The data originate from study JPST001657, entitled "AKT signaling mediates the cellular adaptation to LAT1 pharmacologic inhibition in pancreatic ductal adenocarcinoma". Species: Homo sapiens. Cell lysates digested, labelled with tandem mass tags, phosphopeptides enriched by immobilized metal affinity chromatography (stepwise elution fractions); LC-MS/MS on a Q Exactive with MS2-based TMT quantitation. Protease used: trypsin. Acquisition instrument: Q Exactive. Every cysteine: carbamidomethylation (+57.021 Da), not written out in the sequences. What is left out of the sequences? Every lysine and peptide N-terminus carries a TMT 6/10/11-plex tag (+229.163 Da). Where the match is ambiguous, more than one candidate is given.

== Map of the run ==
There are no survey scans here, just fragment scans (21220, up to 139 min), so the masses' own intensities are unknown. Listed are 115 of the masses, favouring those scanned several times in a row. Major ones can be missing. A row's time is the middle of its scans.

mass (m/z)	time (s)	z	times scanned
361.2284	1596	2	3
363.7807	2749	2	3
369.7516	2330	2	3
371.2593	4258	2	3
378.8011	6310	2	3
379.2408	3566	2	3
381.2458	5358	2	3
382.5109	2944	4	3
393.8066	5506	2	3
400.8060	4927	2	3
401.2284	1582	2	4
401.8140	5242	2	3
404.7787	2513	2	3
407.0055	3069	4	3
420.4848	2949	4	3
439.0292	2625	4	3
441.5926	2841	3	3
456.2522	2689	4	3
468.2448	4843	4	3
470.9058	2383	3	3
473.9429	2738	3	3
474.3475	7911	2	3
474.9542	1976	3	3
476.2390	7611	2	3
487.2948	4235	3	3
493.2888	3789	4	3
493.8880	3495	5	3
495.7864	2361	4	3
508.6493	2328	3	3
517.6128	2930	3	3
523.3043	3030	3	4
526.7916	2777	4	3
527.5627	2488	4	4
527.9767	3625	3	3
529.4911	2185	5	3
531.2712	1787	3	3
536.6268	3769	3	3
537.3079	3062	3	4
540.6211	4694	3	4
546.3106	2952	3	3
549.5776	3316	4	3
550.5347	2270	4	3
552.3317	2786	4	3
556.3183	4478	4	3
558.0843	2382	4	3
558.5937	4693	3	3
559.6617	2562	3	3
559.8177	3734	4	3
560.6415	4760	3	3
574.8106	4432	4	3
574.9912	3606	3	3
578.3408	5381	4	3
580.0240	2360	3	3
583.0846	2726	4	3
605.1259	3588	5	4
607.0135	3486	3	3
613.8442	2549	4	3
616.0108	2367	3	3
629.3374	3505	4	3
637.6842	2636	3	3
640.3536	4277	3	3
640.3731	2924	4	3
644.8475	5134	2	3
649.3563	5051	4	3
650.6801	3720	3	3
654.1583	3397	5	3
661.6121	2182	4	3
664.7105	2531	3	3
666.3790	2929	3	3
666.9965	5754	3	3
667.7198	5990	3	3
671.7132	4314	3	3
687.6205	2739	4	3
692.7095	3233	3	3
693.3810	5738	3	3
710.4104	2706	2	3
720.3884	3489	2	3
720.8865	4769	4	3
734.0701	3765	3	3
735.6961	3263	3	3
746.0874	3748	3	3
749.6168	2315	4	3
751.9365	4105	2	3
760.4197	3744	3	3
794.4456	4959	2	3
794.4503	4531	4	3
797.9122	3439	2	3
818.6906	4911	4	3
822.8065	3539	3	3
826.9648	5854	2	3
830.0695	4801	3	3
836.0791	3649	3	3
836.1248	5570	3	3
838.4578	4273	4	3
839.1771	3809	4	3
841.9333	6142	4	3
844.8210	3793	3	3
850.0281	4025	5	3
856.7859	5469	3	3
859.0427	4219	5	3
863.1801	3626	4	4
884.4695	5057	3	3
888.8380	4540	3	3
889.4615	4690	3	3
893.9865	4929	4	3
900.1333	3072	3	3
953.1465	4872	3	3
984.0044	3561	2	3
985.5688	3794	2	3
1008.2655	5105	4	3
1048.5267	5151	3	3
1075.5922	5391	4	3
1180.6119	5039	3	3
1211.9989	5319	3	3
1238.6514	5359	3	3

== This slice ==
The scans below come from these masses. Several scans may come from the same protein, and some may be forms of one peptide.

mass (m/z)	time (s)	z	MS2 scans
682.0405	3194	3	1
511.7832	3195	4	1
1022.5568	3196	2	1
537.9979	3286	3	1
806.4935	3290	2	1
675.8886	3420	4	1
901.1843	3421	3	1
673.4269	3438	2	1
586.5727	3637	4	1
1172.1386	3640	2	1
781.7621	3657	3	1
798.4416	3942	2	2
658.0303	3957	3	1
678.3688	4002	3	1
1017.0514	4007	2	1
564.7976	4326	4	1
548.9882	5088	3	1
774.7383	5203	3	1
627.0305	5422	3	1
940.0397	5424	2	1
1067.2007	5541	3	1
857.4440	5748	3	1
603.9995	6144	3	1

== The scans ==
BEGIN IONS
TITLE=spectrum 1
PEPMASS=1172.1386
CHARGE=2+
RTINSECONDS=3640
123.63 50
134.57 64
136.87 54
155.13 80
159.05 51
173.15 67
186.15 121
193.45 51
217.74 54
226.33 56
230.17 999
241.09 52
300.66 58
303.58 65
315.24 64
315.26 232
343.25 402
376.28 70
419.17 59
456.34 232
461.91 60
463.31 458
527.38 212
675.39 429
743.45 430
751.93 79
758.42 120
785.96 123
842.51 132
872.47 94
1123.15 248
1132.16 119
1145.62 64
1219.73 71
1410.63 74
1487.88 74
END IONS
First choice: ILATDVSSKNT[Phospho]PDSK
Certainty: 99%
Next best: none close
Source protein: Centromere protein C (CENPC, Q03188)
Annotation: [(230.17, "tag ion"), (315.26, "a1"), (343.25, "b1"), (376.28, "y1"), (456.34, "b2"), (463.31, "y2"), (527.38, "b3"), (675.39, "y4"), (743.45, "b5"), (751.93, "y10-H3PO4 2+"), (758.42, "y5-H3PO4"), (785.96, "b11-H3PO4 2+"), (842.51, "b6"), (872.47, "y6-H3PO4"), (1123.15, "parent-H3PO4 2+"), (1487.88, "b10")]

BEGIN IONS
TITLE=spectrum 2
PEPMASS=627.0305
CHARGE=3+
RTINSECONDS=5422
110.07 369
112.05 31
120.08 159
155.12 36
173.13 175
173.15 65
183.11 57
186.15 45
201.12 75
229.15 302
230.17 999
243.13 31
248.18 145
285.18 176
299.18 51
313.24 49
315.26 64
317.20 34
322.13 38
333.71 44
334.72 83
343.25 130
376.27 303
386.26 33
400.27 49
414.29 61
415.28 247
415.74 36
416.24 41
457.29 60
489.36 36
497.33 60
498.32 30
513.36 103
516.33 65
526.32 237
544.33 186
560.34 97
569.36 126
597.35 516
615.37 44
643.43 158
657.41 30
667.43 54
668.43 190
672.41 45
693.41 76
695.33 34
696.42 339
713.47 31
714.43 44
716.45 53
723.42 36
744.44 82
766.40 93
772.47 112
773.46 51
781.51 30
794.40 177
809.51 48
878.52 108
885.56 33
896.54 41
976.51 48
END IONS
First choice: LGGS[Phospho]AVISLEGKPL
Certainty: 99%
Next best: none close
Source protein: Cofilin-1 (CFL1, P23528)
Annotation: [(229.15, "y2"), (230.17, "tag ion"), (315.26, "a1"), (343.25, "b1"), (400.27, "b2"), (457.29, "b3"), (526.32, "b4-H3PO4"), (544.33, "internal EGK"), (597.35, "b5-H3PO4"), (643.43, "y4"), (657.41, "internal LEGK"), (695.33, "b5"), (696.42, "b6-H3PO4"), (766.40, "a6"), (772.47, "y5"), (794.40, "b6"), (809.51, "b7-H3PO4"), (885.56, "y6"), (896.54, "b8-H3PO4"), (976.51, "b8-H2O")]

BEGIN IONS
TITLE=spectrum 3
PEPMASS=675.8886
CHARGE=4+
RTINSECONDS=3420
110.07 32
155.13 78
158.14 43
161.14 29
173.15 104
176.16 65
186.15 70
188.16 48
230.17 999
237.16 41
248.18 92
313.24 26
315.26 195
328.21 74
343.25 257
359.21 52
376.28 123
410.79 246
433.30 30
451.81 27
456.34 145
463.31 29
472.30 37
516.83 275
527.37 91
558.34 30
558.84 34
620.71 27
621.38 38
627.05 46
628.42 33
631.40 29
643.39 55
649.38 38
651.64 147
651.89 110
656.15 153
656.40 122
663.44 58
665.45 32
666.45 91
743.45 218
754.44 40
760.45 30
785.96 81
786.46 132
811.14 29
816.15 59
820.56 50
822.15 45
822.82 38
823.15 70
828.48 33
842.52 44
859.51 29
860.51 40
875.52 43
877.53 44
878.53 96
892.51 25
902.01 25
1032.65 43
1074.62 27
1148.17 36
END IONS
Relative to scan 1, this peptide measures about 357.26 Da heavier. The peaks in common include scan 1's b1, b2, b3, b5, b6 and y1. Shifted by that mass: that scan's y2 to 820.56 (y3 here), y4 to 1032.65 (y5 here).
First choice: ILATDVSSKNT[Phospho]PDSKK
Certainty: 90%
Next best: none close
Source protein: Centromere protein C (CENPC, Q03188)
Annotation: [(230.17, "tag ion"), (315.26, "a1"), (343.25, "b1"), (376.28, "y1"), (410.79, "y3 2+"), (456.34, "b2"), (516.83, "y5 2+"), (527.37, "b3"), (558.34, "y6-H3PO4 2+"), (558.84, "y6-H3PO4 2+ iso1"), (628.42, "b4"), (631.40, "internal VSSK"), (743.45, "b5"), (785.96, "b11-H3PO4 2+"), (786.46, "b11-H3PO4 2+ iso1"), (820.56, "y3"), (842.52, "b6"), (1032.65, "y5")]

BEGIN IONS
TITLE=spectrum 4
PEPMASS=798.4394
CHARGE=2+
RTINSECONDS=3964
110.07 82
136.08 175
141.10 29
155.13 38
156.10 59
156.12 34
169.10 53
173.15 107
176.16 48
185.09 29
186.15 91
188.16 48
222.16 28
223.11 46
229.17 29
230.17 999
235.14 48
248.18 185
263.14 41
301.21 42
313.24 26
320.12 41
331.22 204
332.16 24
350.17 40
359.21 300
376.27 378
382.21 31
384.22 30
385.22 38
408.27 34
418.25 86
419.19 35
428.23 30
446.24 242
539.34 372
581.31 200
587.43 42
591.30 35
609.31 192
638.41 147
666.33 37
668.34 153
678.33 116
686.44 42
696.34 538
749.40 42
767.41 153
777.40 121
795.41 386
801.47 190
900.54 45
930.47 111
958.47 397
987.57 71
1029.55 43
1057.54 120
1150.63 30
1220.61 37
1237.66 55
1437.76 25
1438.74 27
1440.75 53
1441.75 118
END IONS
First choice: ESYSVYVYK
Certainty: 99%
Next best: none close
Source protein: Histone H2B type 1-D (H2BC5, P58876) (or a close relative)
Annotation: [(136.08, "Imm-Y"), (230.17, "tag ion"), (235.14, "internal VY-CO"), (263.14, "internal VY"), (331.22, "a1"), (332.16, "internal YSV-H2O"), (350.17, "internal YSV"), (359.21, "b1"), (376.27, "y1"), (418.25, "a2"), (428.23, "b2-H2O"), (446.24, "b2"), (539.34, "y2"), (581.31, "a3"), (591.30, "b3-H2O"), (609.31, "b3"), (638.41, "y3"), (668.34, "a4"), (678.33, "b4-H2O"), (696.34, "b4"), (767.41, "a5"), (777.40, "b5-H2O"), (795.41, "b5"), (801.47, "y4"), (900.54, "y5"), (930.47, "a6"), (958.47, "b6"), (987.57, "y6"), (1029.55, "a7"), (1057.54, "b7"), (1150.63, "y7"), (1220.61, "b8"), (1237.66, "y8")]

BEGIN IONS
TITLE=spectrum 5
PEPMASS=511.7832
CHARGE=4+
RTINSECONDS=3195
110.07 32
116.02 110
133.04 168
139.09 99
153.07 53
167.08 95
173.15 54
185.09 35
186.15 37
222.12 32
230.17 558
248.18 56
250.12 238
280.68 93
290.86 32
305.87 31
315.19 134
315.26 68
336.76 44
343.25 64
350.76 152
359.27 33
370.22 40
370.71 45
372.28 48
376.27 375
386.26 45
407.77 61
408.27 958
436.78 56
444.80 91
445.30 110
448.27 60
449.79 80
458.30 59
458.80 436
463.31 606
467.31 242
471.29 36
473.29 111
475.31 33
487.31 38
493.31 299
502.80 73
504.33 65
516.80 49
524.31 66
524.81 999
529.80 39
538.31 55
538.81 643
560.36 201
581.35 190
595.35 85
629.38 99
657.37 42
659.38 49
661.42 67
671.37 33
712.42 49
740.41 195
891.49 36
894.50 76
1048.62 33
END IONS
First choice: IKDTCIQS[Phospho]PSK
Certainty: 99%
Next best: none close
Source protein: Centromere protein C (CENPC, Q03188)
Annotation: [(133.04, "Imm-C(cam)"), (167.08, "internal PS-H2O"), (185.09, "internal PS"), (230.17, "tag ion"), (280.68, "y3 2+"), (315.19, "y4-H3PO4 2+"), (315.26, "a1"), (343.25, "b1"), (350.76, "b2 2+"), (376.27, "y1"), (408.27, "b3 2+"), (445.30, "y2-H2O"), (449.79, "b4-H2O 2+"), (458.80, "b4 2+"), (463.31, "y2"), (473.29, "internal KD"), (529.80, "b5-H2O 2+"), (538.81, "b5 2+"), (560.36, "y3"), (595.35, "b6 2+"), (629.38, "y4-H3PO4"), (659.38, "b7 2+")]

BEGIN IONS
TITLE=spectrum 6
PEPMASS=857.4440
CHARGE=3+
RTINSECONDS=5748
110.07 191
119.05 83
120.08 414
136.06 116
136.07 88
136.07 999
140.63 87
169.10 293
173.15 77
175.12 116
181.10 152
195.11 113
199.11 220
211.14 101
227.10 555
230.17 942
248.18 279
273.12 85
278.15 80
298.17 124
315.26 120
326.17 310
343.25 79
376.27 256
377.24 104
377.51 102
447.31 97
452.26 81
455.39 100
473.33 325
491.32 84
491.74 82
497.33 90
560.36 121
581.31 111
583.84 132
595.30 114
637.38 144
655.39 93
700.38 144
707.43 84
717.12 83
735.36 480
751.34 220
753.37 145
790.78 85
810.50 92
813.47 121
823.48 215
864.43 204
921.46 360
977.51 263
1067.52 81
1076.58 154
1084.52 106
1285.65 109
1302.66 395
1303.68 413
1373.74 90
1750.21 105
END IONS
First choice: S[Phospho]VVGTPAYLAPEVLLNQGYNR
Certainty: 98%
Next best: none close
Source protein: Serine/threonine-protein kinase D2 (PRKD2, Q9BZL6)
Annotation: [(136.07, "Imm-Y"), (175.12, "y1"), (230.17, "tag ion"), (326.17, "internal PEV"), (497.33, "b3-H3PO4"), (595.30, "b3"), (655.39, "b5-H3PO4"), (735.36, "b5-H2O"), (751.34, "y6"), (753.37, "b5"), (823.48, "b7-H3PO4"), (864.43, "y7"), (921.46, "b7"), (977.51, "y8"), (1076.58, "y9"), (1084.52, "b8"), (1285.65, "y11-NH3"), (1302.66, "y11"), (1303.68, "y11 iso1")]

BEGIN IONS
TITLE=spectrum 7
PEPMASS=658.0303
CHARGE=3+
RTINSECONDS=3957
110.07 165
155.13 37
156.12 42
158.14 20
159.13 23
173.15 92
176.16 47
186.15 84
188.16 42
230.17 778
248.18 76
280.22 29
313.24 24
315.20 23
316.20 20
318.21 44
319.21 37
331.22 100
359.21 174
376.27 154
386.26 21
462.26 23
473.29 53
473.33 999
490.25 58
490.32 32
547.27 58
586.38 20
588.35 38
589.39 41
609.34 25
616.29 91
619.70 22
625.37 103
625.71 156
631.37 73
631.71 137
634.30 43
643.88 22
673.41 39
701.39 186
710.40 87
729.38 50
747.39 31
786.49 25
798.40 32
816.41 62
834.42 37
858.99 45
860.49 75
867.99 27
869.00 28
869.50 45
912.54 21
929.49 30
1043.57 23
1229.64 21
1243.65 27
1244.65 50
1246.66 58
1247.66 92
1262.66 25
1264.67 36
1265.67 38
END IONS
First choice: EMGSLS[Phospho]IKDPK
Certainty: 98%
Next best: none close
Source protein: Serine/threonine-protein kinase 10 (STK10, O94804)
Annotation: [(230.17, "tag ion"), (331.22, "a1"), (359.21, "b1"), (376.27, "y1"), (462.26, "a2"), (473.29, "internal KD"), (473.33, "y2"), (490.25, "b2"), (547.27, "b3"), (586.38, "internal IKD"), (588.35, "y3"), (616.29, "b4-H2O"), (625.37, "parent-H3PO4 3+"), (625.71, "parent-H3PO4 3+ iso1"), (634.30, "b4"), (643.88, "b8-H3PO4 2+"), (701.39, "b9-H3PO4 2+"), (729.38, "b5-H2O"), (747.39, "b5"), (816.41, "b6-H3PO4"), (929.49, "b7-H3PO4")]

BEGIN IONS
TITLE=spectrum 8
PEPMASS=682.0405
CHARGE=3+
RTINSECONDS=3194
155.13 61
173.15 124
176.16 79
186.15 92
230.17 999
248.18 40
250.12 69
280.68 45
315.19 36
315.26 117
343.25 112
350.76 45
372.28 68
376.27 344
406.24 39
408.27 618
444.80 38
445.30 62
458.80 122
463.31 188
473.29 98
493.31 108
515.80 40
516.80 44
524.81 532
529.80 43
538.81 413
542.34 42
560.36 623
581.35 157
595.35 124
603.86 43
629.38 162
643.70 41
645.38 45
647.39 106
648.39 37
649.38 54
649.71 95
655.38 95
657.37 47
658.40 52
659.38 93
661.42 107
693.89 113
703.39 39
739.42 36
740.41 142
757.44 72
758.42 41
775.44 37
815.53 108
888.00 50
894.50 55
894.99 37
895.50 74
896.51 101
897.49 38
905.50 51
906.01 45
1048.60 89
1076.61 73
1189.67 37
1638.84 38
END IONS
Same neutral mass as scan 5, in a different charge state and at about the same time. Shared peaks include that scan's b4 2+, b5 2+, b6 2+, b7 2+, y1, y2, y3 and y3 2+.
First choice: IKDTCIQS[Phospho]PSK
Certainty: 99%
Next best: none close
Source protein: Centromere protein C (CENPC, Q03188)
Annotation: [(230.17, "tag ion"), (280.68, "y3 2+"), (315.19, "y4-H3PO4 2+"), (315.26, "a1"), (343.25, "b1"), (350.76, "b2 2+"), (376.27, "y1"), (408.27, "b3 2+"), (445.30, "y2-H2O"), (458.80, "b4 2+"), (463.31, "y2"), (473.29, "internal KD"), (529.80, "b5-H2O 2+"), (538.81, "b5 2+"), (542.34, "y3-H2O"), (560.36, "y3"), (595.35, "b6 2+"), (629.38, "y4-H3PO4"), (649.38, "parent-H3PO4 3+"), (649.71, "parent-H3PO4 3+ iso1"), (659.38, "b7 2+"), (693.89, "b8-H3PO4 2+"), (757.44, "y5-H3PO4"), (815.53, "b3"), (1076.61, "b5")]

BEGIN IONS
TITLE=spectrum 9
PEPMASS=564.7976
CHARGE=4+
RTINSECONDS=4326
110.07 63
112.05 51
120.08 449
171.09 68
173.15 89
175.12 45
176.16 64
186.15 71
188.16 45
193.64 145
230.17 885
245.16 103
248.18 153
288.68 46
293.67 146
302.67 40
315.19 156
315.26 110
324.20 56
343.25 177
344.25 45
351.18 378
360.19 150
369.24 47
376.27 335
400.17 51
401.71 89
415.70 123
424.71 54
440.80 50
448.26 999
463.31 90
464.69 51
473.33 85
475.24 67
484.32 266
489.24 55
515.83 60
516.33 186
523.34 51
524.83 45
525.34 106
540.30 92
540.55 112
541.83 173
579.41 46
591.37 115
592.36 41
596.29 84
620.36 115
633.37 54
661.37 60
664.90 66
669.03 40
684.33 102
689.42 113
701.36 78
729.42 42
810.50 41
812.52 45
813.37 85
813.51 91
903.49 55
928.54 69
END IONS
First choice: RMS[Phospho]DEFVDSFKK
Certainty: 99%
Next best: none close
Source protein: Bcl2-associated agonist of cell death (BAD, Q92934)
Annotation: [(120.08, "Imm-F"), (193.64, "b1 2+"), (230.17, "tag ion"), (293.67, "b3-H3PO4 2+"), (351.18, "b4-H3PO4 2+"), (376.27, "y1"), (400.17, "b4 2+"), (415.70, "b5-H3PO4 2+"), (440.80, "y3 2+"), (464.69, "b5 2+"), (484.32, "y4 2+"), (489.24, "b6-H3PO4 2+"), (540.30, "parent-H3PO4 4+"), (540.55, "parent-H3PO4 4+ iso1"), (541.83, "y5 2+"), (591.37, "y6 2+"), (596.29, "b8-H3PO4 2+"), (664.90, "y7 2+"), (701.36, "b4-H3PO4"), (729.42, "y8 2+")]

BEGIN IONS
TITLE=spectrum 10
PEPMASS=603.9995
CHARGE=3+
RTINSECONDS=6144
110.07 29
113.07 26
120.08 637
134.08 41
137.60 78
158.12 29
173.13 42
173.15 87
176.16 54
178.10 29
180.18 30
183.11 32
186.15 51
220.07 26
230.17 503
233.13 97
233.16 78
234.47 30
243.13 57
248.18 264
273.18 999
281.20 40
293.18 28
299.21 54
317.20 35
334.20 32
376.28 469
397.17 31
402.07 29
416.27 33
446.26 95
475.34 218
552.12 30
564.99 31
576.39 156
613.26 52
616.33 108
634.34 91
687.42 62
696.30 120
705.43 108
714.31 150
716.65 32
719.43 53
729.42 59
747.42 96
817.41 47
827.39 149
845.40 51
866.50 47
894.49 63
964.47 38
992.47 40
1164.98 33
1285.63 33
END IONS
First choice: S[Phospho]FSTLFLETVK
Certainty: 65%
Next best: SFS[Phospho]TLFLETVK (35%)
The site of the modification is ambiguous.
Source protein: Centromere protein C (CENPC, Q03188)
Annotation (first sequence): [(120.08, "Imm-F"), (230.17, "tag ion"), (243.13, "internal LE"), (376.28, "y1"), (397.17, "b1"), (446.26, "b2-H3PO4"), (475.34, "y2"), (576.39, "y3"), (613.26, "b3-H2O"), (634.34, "b4-H3PO4"), (687.42, "y4-H2O"), (705.43, "y4"), (714.31, "b4-H2O"), (747.42, "b5-H3PO4"), (817.41, "a5"), (827.39, "b5-H2O"), (845.40, "b5"), (894.49, "b6-H3PO4"), (964.47, "a6"), (992.47, "b6")]

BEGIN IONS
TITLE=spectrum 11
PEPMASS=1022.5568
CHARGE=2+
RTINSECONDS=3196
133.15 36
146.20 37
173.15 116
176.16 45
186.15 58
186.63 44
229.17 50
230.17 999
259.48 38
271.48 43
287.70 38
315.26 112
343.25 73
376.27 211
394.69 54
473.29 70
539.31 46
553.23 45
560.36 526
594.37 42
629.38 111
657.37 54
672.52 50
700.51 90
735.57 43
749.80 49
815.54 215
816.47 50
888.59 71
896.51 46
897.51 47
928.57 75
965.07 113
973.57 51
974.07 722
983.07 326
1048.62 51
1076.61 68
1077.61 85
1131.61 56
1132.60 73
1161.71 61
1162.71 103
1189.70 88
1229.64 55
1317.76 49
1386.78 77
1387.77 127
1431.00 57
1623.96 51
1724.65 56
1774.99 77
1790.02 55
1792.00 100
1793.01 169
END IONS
The same neutral mass as scan 8, in a different charge state and at about the same time. Shared peaks include that scan's b1, b3, b5, y1 and y3.
First choice: IKDTCIQS[Phospho]PSK
Certainty: 99%
Next best: none close
Source protein: Centromere protein C (CENPC, Q03188)
Annotation: [(230.17, "tag ion"), (315.26, "a1"), (343.25, "b1"), (376.27, "y1"), (560.36, "y3"), (629.38, "y4-H3PO4"), (672.52, "a2"), (700.51, "b2"), (815.54, "b3"), (973.57, "parent-H3PO4 2+"), (1048.62, "a5"), (1076.61, "b5"), (1077.61, "b5 iso1"), (1131.61, "y8-H3PO4"), (1132.60, "y8-H3PO4 iso1"), (1161.71, "a6"), (1189.70, "b6"), (1317.76, "b7"), (1386.78, "b8-H3PO4"), (1387.77, "b8-H3PO4 iso1")]

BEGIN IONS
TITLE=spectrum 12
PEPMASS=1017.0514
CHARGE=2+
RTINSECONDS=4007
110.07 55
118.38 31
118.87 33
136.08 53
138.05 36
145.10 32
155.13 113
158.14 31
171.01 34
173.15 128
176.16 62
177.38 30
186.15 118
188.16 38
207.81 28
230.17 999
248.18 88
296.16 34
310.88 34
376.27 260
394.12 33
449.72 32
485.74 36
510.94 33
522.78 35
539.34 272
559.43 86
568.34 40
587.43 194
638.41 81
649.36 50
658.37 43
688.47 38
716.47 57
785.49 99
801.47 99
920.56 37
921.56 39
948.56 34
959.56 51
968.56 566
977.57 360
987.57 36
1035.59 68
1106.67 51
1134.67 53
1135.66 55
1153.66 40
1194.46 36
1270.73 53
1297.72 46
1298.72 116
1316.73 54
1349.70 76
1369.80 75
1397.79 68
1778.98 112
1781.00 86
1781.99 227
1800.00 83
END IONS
Compared with scan 4, this peptide measures about 437.22 Da heavier. Shared peaks include scan 4's y1, y2, y3, y4 and y6.
First choice: KES[Phospho]YSVYVYK
Certainty: 98%
Next best: none close
Source protein: Histone H2B type 1-D (H2BC5, P58876) (or a close relative)
Annotation: [(136.08, "Imm-Y"), (230.17, "tag ion"), (376.27, "y1"), (539.34, "y2"), (559.43, "a1"), (587.43, "b1"), (638.41, "y3"), (649.36, "b7-H3PO4 2+"), (688.47, "a2"), (716.47, "b2"), (785.49, "b3-H3PO4"), (801.47, "y4"), (948.56, "b4-H3PO4"), (987.57, "y6"), (1035.59, "b5-H3PO4"), (1297.72, "b7-H3PO4")]

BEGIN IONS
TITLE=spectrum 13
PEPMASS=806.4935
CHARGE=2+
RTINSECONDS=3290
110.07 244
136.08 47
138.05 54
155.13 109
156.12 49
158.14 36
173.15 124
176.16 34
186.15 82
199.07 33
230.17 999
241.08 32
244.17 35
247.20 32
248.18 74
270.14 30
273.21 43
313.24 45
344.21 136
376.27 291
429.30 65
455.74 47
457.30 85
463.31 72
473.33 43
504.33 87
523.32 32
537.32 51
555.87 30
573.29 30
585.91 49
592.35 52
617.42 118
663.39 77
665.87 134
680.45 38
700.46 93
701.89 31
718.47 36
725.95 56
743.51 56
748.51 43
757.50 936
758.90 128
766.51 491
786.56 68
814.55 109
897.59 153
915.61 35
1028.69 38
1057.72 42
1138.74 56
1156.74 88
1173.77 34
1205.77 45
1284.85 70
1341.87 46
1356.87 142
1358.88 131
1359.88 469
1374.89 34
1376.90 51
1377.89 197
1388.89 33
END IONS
First choice: NLKT[Phospho]LQK
Certainty: 75%
Next best: NIKT[Phospho]LQK (20%)
These differ only by I and L, which have the same mass.
Source protein: Serine/threonine-protein kinase 10 (STK10, O94804) (or a close relative)
Annotation (first sequence): [(230.17, "tag ion"), (344.21, "b1"), (376.27, "y1"), (429.30, "a2"), (457.30, "b2"), (504.33, "y2"), (585.91, "y6-H3PO4 2+"), (617.42, "y3"), (700.46, "y4-H3PO4"), (757.50, "parent-H3PO4 2+"), (786.56, "a3"), (814.55, "b3"), (897.59, "b4-H3PO4"), (1057.72, "y5-H3PO4"), (1138.74, "b6-H3PO4")]

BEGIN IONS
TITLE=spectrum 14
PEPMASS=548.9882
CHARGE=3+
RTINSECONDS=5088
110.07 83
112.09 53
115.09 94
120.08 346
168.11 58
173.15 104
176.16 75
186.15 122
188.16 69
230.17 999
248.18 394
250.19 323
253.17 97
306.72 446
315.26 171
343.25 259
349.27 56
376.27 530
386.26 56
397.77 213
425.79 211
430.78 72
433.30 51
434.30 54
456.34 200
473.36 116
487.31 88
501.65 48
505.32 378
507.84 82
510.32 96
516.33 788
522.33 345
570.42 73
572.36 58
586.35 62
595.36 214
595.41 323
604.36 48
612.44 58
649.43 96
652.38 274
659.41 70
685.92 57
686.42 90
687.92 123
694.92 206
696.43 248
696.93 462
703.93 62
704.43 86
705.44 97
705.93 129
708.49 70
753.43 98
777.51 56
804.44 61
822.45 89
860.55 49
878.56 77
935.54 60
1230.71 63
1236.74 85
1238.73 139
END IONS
First choice: ILRLS[Phospho]TFEK
Certainty: 99%
Next best: none close
Source protein: Serine/threonine-protein kinase 10 (STK10, O94804)
Annotation: [(112.09, "Imm-R-NH3"), (120.08, "Imm-F"), (230.17, "tag ion"), (253.17, "y2 2+"), (306.72, "b3 2+"), (315.26, "a1"), (343.25, "b1"), (376.27, "y1"), (397.77, "b5-H3PO4 2+"), (456.34, "b2"), (487.31, "y2-H2O"), (505.32, "y2"), (516.33, "parent-H3PO4 3+"), (586.35, "b8-H3PO4 2+"), (595.41, "b3-NH3"), (612.44, "b3"), (652.38, "y3"), (708.49, "b4-NH3"), (753.43, "y4"), (822.45, "y5-H3PO4"), (935.54, "y6-H3PO4")]

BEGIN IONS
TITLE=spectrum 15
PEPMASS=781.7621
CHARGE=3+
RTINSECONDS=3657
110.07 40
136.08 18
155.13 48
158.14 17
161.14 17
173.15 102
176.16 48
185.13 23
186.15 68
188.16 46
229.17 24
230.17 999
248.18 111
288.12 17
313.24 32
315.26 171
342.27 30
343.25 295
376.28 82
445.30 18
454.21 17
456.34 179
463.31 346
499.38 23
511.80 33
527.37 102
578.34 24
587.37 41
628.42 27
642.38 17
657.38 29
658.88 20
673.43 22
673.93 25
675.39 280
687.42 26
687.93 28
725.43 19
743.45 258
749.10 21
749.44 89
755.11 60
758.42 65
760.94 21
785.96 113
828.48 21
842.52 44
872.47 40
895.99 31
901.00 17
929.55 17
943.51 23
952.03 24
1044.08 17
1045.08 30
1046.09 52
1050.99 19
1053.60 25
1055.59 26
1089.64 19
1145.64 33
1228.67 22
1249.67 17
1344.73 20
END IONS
Same neutral mass as scan 1, in a different charge state and at about the same time. Recurring here: scan 1's b1, b2, b3, b5, b6, y1, y2 and y4.
First choice: ILATDVSSKNT[Phospho]PDSK
Certainty: 99%
Next best: none close
Source protein: Centromere protein C (CENPC, Q03188)
Annotation: [(185.13, "internal LA"), (230.17, "tag ion"), (288.12, "internal ATD"), (315.26, "a1"), (343.25, "b1"), (376.28, "y1"), (445.30, "y2-H2O"), (456.34, "b2"), (463.31, "y2"), (499.38, "a3"), (527.37, "b3"), (578.34, "y3"), (628.42, "b4"), (657.38, "y4-H2O"), (658.88, "y8-H3PO4 2+"), (675.39, "y4"), (687.42, "b9 2+"), (687.93, "b9 2+ iso1"), (725.43, "b5-H2O"), (743.45, "b5"), (749.10, "parent-H3PO4 3+"), (758.42, "y5-H3PO4"), (785.96, "b11-H3PO4 2+"), (842.52, "b6"), (872.47, "y6-H3PO4"), (929.55, "b7"), (952.03, "y14-H3PO4 2+")]

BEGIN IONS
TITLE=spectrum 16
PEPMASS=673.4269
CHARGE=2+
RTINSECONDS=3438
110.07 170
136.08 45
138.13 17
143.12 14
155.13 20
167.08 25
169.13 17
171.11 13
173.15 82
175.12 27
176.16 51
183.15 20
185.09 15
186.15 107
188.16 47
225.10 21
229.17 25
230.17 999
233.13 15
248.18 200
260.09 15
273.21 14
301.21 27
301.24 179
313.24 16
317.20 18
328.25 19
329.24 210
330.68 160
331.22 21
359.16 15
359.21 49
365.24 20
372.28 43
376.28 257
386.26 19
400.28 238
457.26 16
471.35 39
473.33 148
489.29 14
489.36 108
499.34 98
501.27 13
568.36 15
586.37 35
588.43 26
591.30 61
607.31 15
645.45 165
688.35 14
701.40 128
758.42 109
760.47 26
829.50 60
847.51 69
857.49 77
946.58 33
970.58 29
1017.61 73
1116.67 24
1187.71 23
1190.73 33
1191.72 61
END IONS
First choice: VAVSDGVIK
Certainty: 99%
Next best: none close
Source protein: Cofilin-1 (CFL1, P23528)
Annotation: [(143.12, "internal AV-CO"), (171.11, "internal AV"), (230.17, "tag ion"), (260.09, "internal SDG"), (301.24, "a1"), (329.24, "b1"), (359.16, "internal VSDG"), (372.28, "a2"), (376.28, "y1"), (400.28, "b2"), (471.35, "a3"), (489.36, "y2"), (499.34, "b3"), (568.36, "b4-H2O"), (586.37, "b4"), (588.43, "y3"), (645.45, "y4"), (701.40, "b5"), (758.42, "b6"), (760.47, "y5"), (829.50, "y6-H2O"), (847.51, "y6"), (857.49, "b7"), (946.58, "y7"), (970.58, "b8"), (1017.61, "y8")]

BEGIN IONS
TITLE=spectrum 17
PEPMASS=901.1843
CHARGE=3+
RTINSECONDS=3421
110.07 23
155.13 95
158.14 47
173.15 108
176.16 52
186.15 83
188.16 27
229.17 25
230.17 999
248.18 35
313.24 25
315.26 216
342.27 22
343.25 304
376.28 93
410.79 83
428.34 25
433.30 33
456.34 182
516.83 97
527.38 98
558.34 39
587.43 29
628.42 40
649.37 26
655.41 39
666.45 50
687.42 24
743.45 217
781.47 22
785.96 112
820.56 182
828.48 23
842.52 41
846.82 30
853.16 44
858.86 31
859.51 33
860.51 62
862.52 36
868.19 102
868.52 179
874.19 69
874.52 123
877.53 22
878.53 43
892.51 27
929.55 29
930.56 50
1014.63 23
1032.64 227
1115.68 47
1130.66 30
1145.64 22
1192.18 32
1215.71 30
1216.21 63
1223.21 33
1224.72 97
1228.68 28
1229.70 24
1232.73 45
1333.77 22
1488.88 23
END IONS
First choice: ILATDVSSKNT[Phospho]PDSKK as its M+1 isotope
Certainty: 99%
Next best: none close
Source protein: Centromere protein C (CENPC, Q03188)
Annotation: [(230.17, "tag ion"), (315.26, "a1"), (343.25, "b1"), (376.28, "y1"), (410.79, "y3 2+"), (428.34, "a2"), (456.34, "b2"), (516.83, "y5 2+"), (527.38, "b3"), (558.34, "y6-H3PO4 2+"), (628.42, "b4"), (687.42, "b9 2+"), (743.45, "b5"), (785.96, "b11-H3PO4 2+"), (820.56, "y3"), (842.52, "b6"), (868.19, "parent-H3PO4 3+"), (868.52, "parent-H3PO4 3+ iso1"), (929.55, "b7"), (930.56, "y11-H3PO4 2+"), (1014.63, "y5-H2O"), (1032.64, "y5"), (1115.68, "y6-H3PO4"), (1130.66, "y15-H3PO4 2+")]

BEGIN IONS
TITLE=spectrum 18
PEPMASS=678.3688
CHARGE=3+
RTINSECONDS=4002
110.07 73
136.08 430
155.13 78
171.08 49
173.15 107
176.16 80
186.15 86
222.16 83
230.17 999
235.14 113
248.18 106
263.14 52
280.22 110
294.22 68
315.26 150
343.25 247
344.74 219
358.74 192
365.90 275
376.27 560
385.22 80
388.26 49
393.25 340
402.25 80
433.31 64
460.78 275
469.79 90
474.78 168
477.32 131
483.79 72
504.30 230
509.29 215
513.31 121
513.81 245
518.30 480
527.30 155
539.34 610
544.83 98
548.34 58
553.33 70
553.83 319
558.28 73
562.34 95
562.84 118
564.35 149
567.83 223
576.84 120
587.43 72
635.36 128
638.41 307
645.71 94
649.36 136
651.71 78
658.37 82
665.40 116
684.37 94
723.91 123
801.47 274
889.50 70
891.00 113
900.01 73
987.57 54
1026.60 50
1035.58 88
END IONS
The same neutral mass as scan 12, at another charge and at about the same time. Shared peaks include that scan's b1, y1, y2, y3, y4 and y6.
First choice: KES[Phospho]YSVYVYK
Certainty: 90%
Next best: KESYS[Phospho]VYVYK (10%)
The site of the modification is ambiguous.
Source protein: Histone H2B type 1-D (H2BC5, P58876) (or a close relative)
Annotation (first sequence): [(136.08, "Imm-Y"), (230.17, "tag ion"), (294.22, "b1 2+"), (358.74, "b2 2+"), (376.27, "y1"), (393.25, "b3-H3PO4 2+"), (474.78, "b4-H3PO4 2+"), (518.30, "b5-H3PO4 2+"), (539.34, "y2"), (558.28, "b5-H2O 2+"), (567.83, "b6-H3PO4 2+"), (587.43, "b1"), (638.41, "y3"), (645.71, "parent-H3PO4 3+"), (649.36, "b7-H3PO4 2+"), (801.47, "y4"), (987.57, "y6"), (1035.58, "b5-H3PO4")]

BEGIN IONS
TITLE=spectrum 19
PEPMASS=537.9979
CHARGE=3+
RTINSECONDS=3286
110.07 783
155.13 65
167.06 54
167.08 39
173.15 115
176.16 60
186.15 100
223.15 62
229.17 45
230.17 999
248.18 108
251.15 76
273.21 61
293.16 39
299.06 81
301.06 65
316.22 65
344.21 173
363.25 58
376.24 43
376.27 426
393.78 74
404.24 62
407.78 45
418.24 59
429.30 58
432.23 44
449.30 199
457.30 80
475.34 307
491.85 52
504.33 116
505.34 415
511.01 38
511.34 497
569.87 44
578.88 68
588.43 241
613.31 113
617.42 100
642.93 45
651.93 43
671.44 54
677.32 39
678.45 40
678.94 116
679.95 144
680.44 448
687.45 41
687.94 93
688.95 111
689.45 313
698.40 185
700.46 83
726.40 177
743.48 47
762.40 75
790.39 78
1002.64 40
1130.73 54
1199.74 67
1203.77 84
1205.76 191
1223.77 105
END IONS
First choice: NLKT[Phospho]LQK
Certainty: 75%
Next best: NIKT[Phospho]LQK (20%)
These differ only by I and L, which have the same mass.
Source protein: Serine/threonine-protein kinase 10 (STK10, O94804) (or a close relative)
Annotation (first sequence): [(230.17, "tag ion"), (316.22, "a1"), (344.21, "b1"), (376.27, "y1"), (407.78, "b3 2+"), (429.30, "a2"), (449.30, "b4-H3PO4 2+"), (457.30, "b2"), (504.33, "y2"), (505.34, "parent-H3PO4 3+"), (569.87, "b6-H3PO4 2+"), (617.42, "y3"), (700.46, "y4-H3PO4")]

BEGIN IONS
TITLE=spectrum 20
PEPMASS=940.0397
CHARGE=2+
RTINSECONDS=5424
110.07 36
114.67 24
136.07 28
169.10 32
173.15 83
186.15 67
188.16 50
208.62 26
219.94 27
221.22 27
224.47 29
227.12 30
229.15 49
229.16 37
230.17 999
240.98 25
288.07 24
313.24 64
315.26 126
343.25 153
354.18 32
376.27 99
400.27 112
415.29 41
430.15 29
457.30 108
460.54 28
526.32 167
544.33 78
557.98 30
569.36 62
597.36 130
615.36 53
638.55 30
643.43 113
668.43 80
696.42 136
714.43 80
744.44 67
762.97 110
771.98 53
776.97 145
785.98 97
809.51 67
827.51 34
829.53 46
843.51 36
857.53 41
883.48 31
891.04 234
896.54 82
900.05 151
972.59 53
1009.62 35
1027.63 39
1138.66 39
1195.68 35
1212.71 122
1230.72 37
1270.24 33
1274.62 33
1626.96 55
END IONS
The same neutral mass as scan 2, at another charge and at about the same time. A modification may sit on another residue here, which would move the fragments between the two sites. The peaks in common include that scan's b1, b2, b3, y2 and y4.
First choice: LGGSAVIS[Phospho]LEGKPL
Certainty: 85%
Next best: LGGS[Phospho]AVISLEGKPL (15%)
The site of the modification is ambiguous.
Source protein: Cofilin-1 (CFL1, P23528)
Annotation (first sequence): [(229.15, "y2"), (230.17, "tag ion"), (315.26, "a1"), (343.25, "b1"), (400.27, "b2"), (457.30, "b3"), (526.32, "b4-H2O"), (544.33, "b4"), (597.36, "b5-H2O"), (615.36, "b5"), (643.43, "y4"), (696.42, "b6-H2O"), (714.43, "b6"), (776.97, "b12-H3PO4 2+"), (809.51, "b7-H2O"), (827.51, "b7"), (891.04, "parent-H3PO4 2+"), (896.54, "b8-H3PO4"), (1009.62, "b9-H3PO4"), (1138.66, "b10-H3PO4"), (1195.68, "b11-H3PO4")]

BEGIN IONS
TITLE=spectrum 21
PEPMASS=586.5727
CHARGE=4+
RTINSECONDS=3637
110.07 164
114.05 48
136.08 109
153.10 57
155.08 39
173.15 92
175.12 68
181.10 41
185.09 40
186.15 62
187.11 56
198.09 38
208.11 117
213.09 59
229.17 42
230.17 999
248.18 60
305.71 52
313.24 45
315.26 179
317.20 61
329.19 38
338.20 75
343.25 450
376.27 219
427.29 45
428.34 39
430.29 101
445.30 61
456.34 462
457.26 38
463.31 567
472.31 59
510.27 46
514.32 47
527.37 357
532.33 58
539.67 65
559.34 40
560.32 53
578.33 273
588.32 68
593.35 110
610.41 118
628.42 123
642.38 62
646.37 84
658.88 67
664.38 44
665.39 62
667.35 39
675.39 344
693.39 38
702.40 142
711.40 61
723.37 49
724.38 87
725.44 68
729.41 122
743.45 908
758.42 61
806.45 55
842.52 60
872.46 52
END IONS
The same neutral mass as scan 1, in a different charge state and at about the same time. Shared peaks include that scan's b1, b2, b3, b5, b6, y1, y2 and y4.
First choice: ILATDVSSKNT[Phospho]PDSK
Certainty: 95%
Next best: none close
Source protein: Centromere protein C (CENPC, Q03188)
Annotation: [(185.09, "internal PD-CO"), (187.11, "internal VS"), (213.09, "internal PD"), (230.17, "tag ion"), (315.26, "a1"), (329.19, "y4-H2O 2+"), (338.20, "y4 2+"), (343.25, "b1"), (376.27, "y1"), (428.34, "a2"), (445.30, "y2-H2O"), (456.34, "b2"), (463.31, "y2"), (472.31, "internal KN"), (514.32, "internal SSK-H2O"), (527.37, "b3"), (532.33, "internal SSK"), (559.34, "internal SKN"), (560.32, "y3-H2O"), (578.33, "y3"), (610.41, "b4-H2O"), (628.42, "b4"), (646.37, "internal SSKN"), (658.88, "y8-H3PO4 2+"), (675.39, "y4"), (702.40, "y9-H3PO4 2+"), (725.44, "b5-H2O"), (743.45, "b5"), (758.42, "y5-H3PO4"), (842.52, "b6"), (872.46, "y6-H3PO4")]

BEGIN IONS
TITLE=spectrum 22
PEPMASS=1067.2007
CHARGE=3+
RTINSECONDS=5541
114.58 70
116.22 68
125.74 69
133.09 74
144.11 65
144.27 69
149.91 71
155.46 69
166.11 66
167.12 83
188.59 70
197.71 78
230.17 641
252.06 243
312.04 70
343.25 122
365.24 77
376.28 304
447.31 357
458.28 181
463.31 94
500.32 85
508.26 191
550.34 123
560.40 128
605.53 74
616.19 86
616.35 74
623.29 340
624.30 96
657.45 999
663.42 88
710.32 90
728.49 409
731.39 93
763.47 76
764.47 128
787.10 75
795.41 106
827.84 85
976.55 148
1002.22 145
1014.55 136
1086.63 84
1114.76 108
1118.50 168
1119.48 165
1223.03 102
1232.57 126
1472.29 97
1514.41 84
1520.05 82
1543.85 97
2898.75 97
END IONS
First choice: IDY[Phospho]QGRPSGGFVISGVLS[Phospho]PDTISSK as its M+1 isotope
Certainty: 35%
Next best: IDYQGRPSGGFVIS[Phospho]GVLS[Phospho]PDTISSK as its M+1 isotope (30%); IDYQGRPS[Phospho]GGFVISGVLS[Phospho]PDTISSK as its M+1 isotope (10%); IDY[Phospho]QGRPSGGFVIS[Phospho]GVLSPDTISSK as its M+1 isotope (5%)
The site of the modification is ambiguous.
Source protein: Centromere protein C (CENPC, Q03188)
Annotation (first sequence): [(230.17, "tag ion"), (343.25, "b1"), (376.28, "y1"), (458.28, "b2"), (463.31, "y2"), (550.34, "y3"), (663.42, "y4"), (764.47, "y5"), (976.55, "y7")]

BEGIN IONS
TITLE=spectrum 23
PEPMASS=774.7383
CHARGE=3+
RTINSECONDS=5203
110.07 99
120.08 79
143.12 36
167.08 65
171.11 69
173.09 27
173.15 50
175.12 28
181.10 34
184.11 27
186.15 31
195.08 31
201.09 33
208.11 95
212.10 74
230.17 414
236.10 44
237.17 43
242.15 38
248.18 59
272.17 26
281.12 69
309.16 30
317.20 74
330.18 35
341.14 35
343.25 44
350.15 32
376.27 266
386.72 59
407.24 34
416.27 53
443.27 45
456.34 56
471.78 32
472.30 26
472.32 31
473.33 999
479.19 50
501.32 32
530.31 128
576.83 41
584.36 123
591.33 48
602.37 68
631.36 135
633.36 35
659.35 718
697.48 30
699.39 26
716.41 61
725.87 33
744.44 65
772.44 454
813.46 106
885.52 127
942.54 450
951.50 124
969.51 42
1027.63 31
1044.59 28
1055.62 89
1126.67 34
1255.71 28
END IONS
First choice: SVNEILGLAESS[Phospho]PNEPK
Certainty: 75%
Next best: SVNEILGLAES[Phospho]SPNEPK (20%)
The site of the modification is ambiguous.
Source protein: Caspase activity and apoptosis inhibitor 1 (CAAP1, Q9H8G2)
Annotation (first sequence): [(143.12, "internal LG-CO"), (171.11, "internal LG"), (173.09, "internal AE-CO"), (184.11, "internal PN-CO"), (201.09, "internal AE"), (212.10, "internal PN"), (230.17, "tag ion"), (237.17, "y2 2+"), (242.15, "internal GLA"), (317.20, "b1"), (341.14, "internal PNE"), (376.27, "y1"), (407.24, "y5 2+"), (416.27, "b2"), (473.33, "y2"), (530.31, "b3"), (584.36, "y3-H2O"), (602.37, "y3"), (631.36, "a4"), (659.35, "b4"), (699.39, "y4-NH3"), (716.41, "y4"), (744.44, "a5"), (772.44, "b5"), (813.46, "y5"), (885.52, "b6"), (942.54, "b7"), (969.51, "y7-H3PO4"), (1027.63, "a8"), (1055.62, "b8"), (1126.67, "b9"), (1255.71, "b10")]

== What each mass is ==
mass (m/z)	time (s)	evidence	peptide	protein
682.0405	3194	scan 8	IKDTCIQS[Phospho]PSK	CENPC
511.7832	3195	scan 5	IKDTCIQS[Phospho]PSK	CENPC
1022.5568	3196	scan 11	IKDTCIQS[Phospho]PSK	CENPC
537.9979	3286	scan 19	NLKT[Phospho]LQK (I or L uncertain)	STK10 (or a close relative)
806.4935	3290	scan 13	NLKT[Phospho]LQK (I or L uncertain)	STK10 (or a close relative)
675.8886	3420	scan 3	ILATDVSSKNT[Phospho]PDSKK	CENPC
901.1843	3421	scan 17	ILATDVSSKNT[Phospho]PDSKK as its M+1 isotope	CENPC
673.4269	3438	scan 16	VAVSDGVIK	CFL1
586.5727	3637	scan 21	ILATDVSSKNT[Phospho]PDSK	CENPC
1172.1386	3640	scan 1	ILATDVSSKNT[Phospho]PDSK	CENPC
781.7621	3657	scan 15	ILATDVSSKNT[Phospho]PDSK	CENPC
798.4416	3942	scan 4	ESYSVYVYK	H2BC5 (or a close relative)
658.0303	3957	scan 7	EMGSLS[Phospho]IKDPK	STK10
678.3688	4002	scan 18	KES[Phospho]YSVYVYK (site uncertain)	H2BC5 (or a close relative)
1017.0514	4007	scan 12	KES[Phospho]YSVYVYK	H2BC5 (or a close relative)
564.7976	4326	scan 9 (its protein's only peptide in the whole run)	RMS[Phospho]DEFVDSFKK	BAD (rests on one peptide)
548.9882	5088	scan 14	ILRLS[Phospho]TFEK	STK10
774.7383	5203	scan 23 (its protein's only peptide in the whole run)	SVNEILGLAESS[Phospho]PNEPK (site uncertain)	CAAP1 (rests on one peptide)
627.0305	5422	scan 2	LGGS[Phospho]AVISLEGKPL	CFL1
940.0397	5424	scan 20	LGGSAVIS[Phospho]LEGKPL (site uncertain)	CFL1
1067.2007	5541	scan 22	IDY[Phospho]QGRPSGGFVISGVLS[Phospho]PDTISSK as its M+1 isotope (site uncertain)	CENPC
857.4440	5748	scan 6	S[Phospho]VVGTPAYLAPEVLLNQGYNR	PRKD2
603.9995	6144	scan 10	S[Phospho]FSTLFLETVK (site uncertain)	CENPC

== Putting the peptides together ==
- Scans 1, 3, 5, 8, 10, 11, 15, 17, 21 and 22: 5 peptides of Centromere protein C (CENPC, Q03188). These scans cover residues 66-76, 120-135, 261-271 and 756-780 of its 943 residues.
- Scans 2, 16 and 20: 2 peptides of Cofilin-1 (CFL1, P23528). These scans cover residues 5-13 and 153-166 of its 166 residues.
- Scans 4, 12 and 18: 2 peptides of Histone H2B type 1-D (H2BC5, P58876). These scans cover residues 35-44 of its 126 residues. Each could also come from a close relative.
- Scans 7, 13, 14 and 19: 3 peptides of Serine/threonine-protein kinase 10 (STK10, O94804). These scans cover residues 9-17, 182-188 and 511-521 of its 968 residues. 1 of the peptides could also come from a close relative.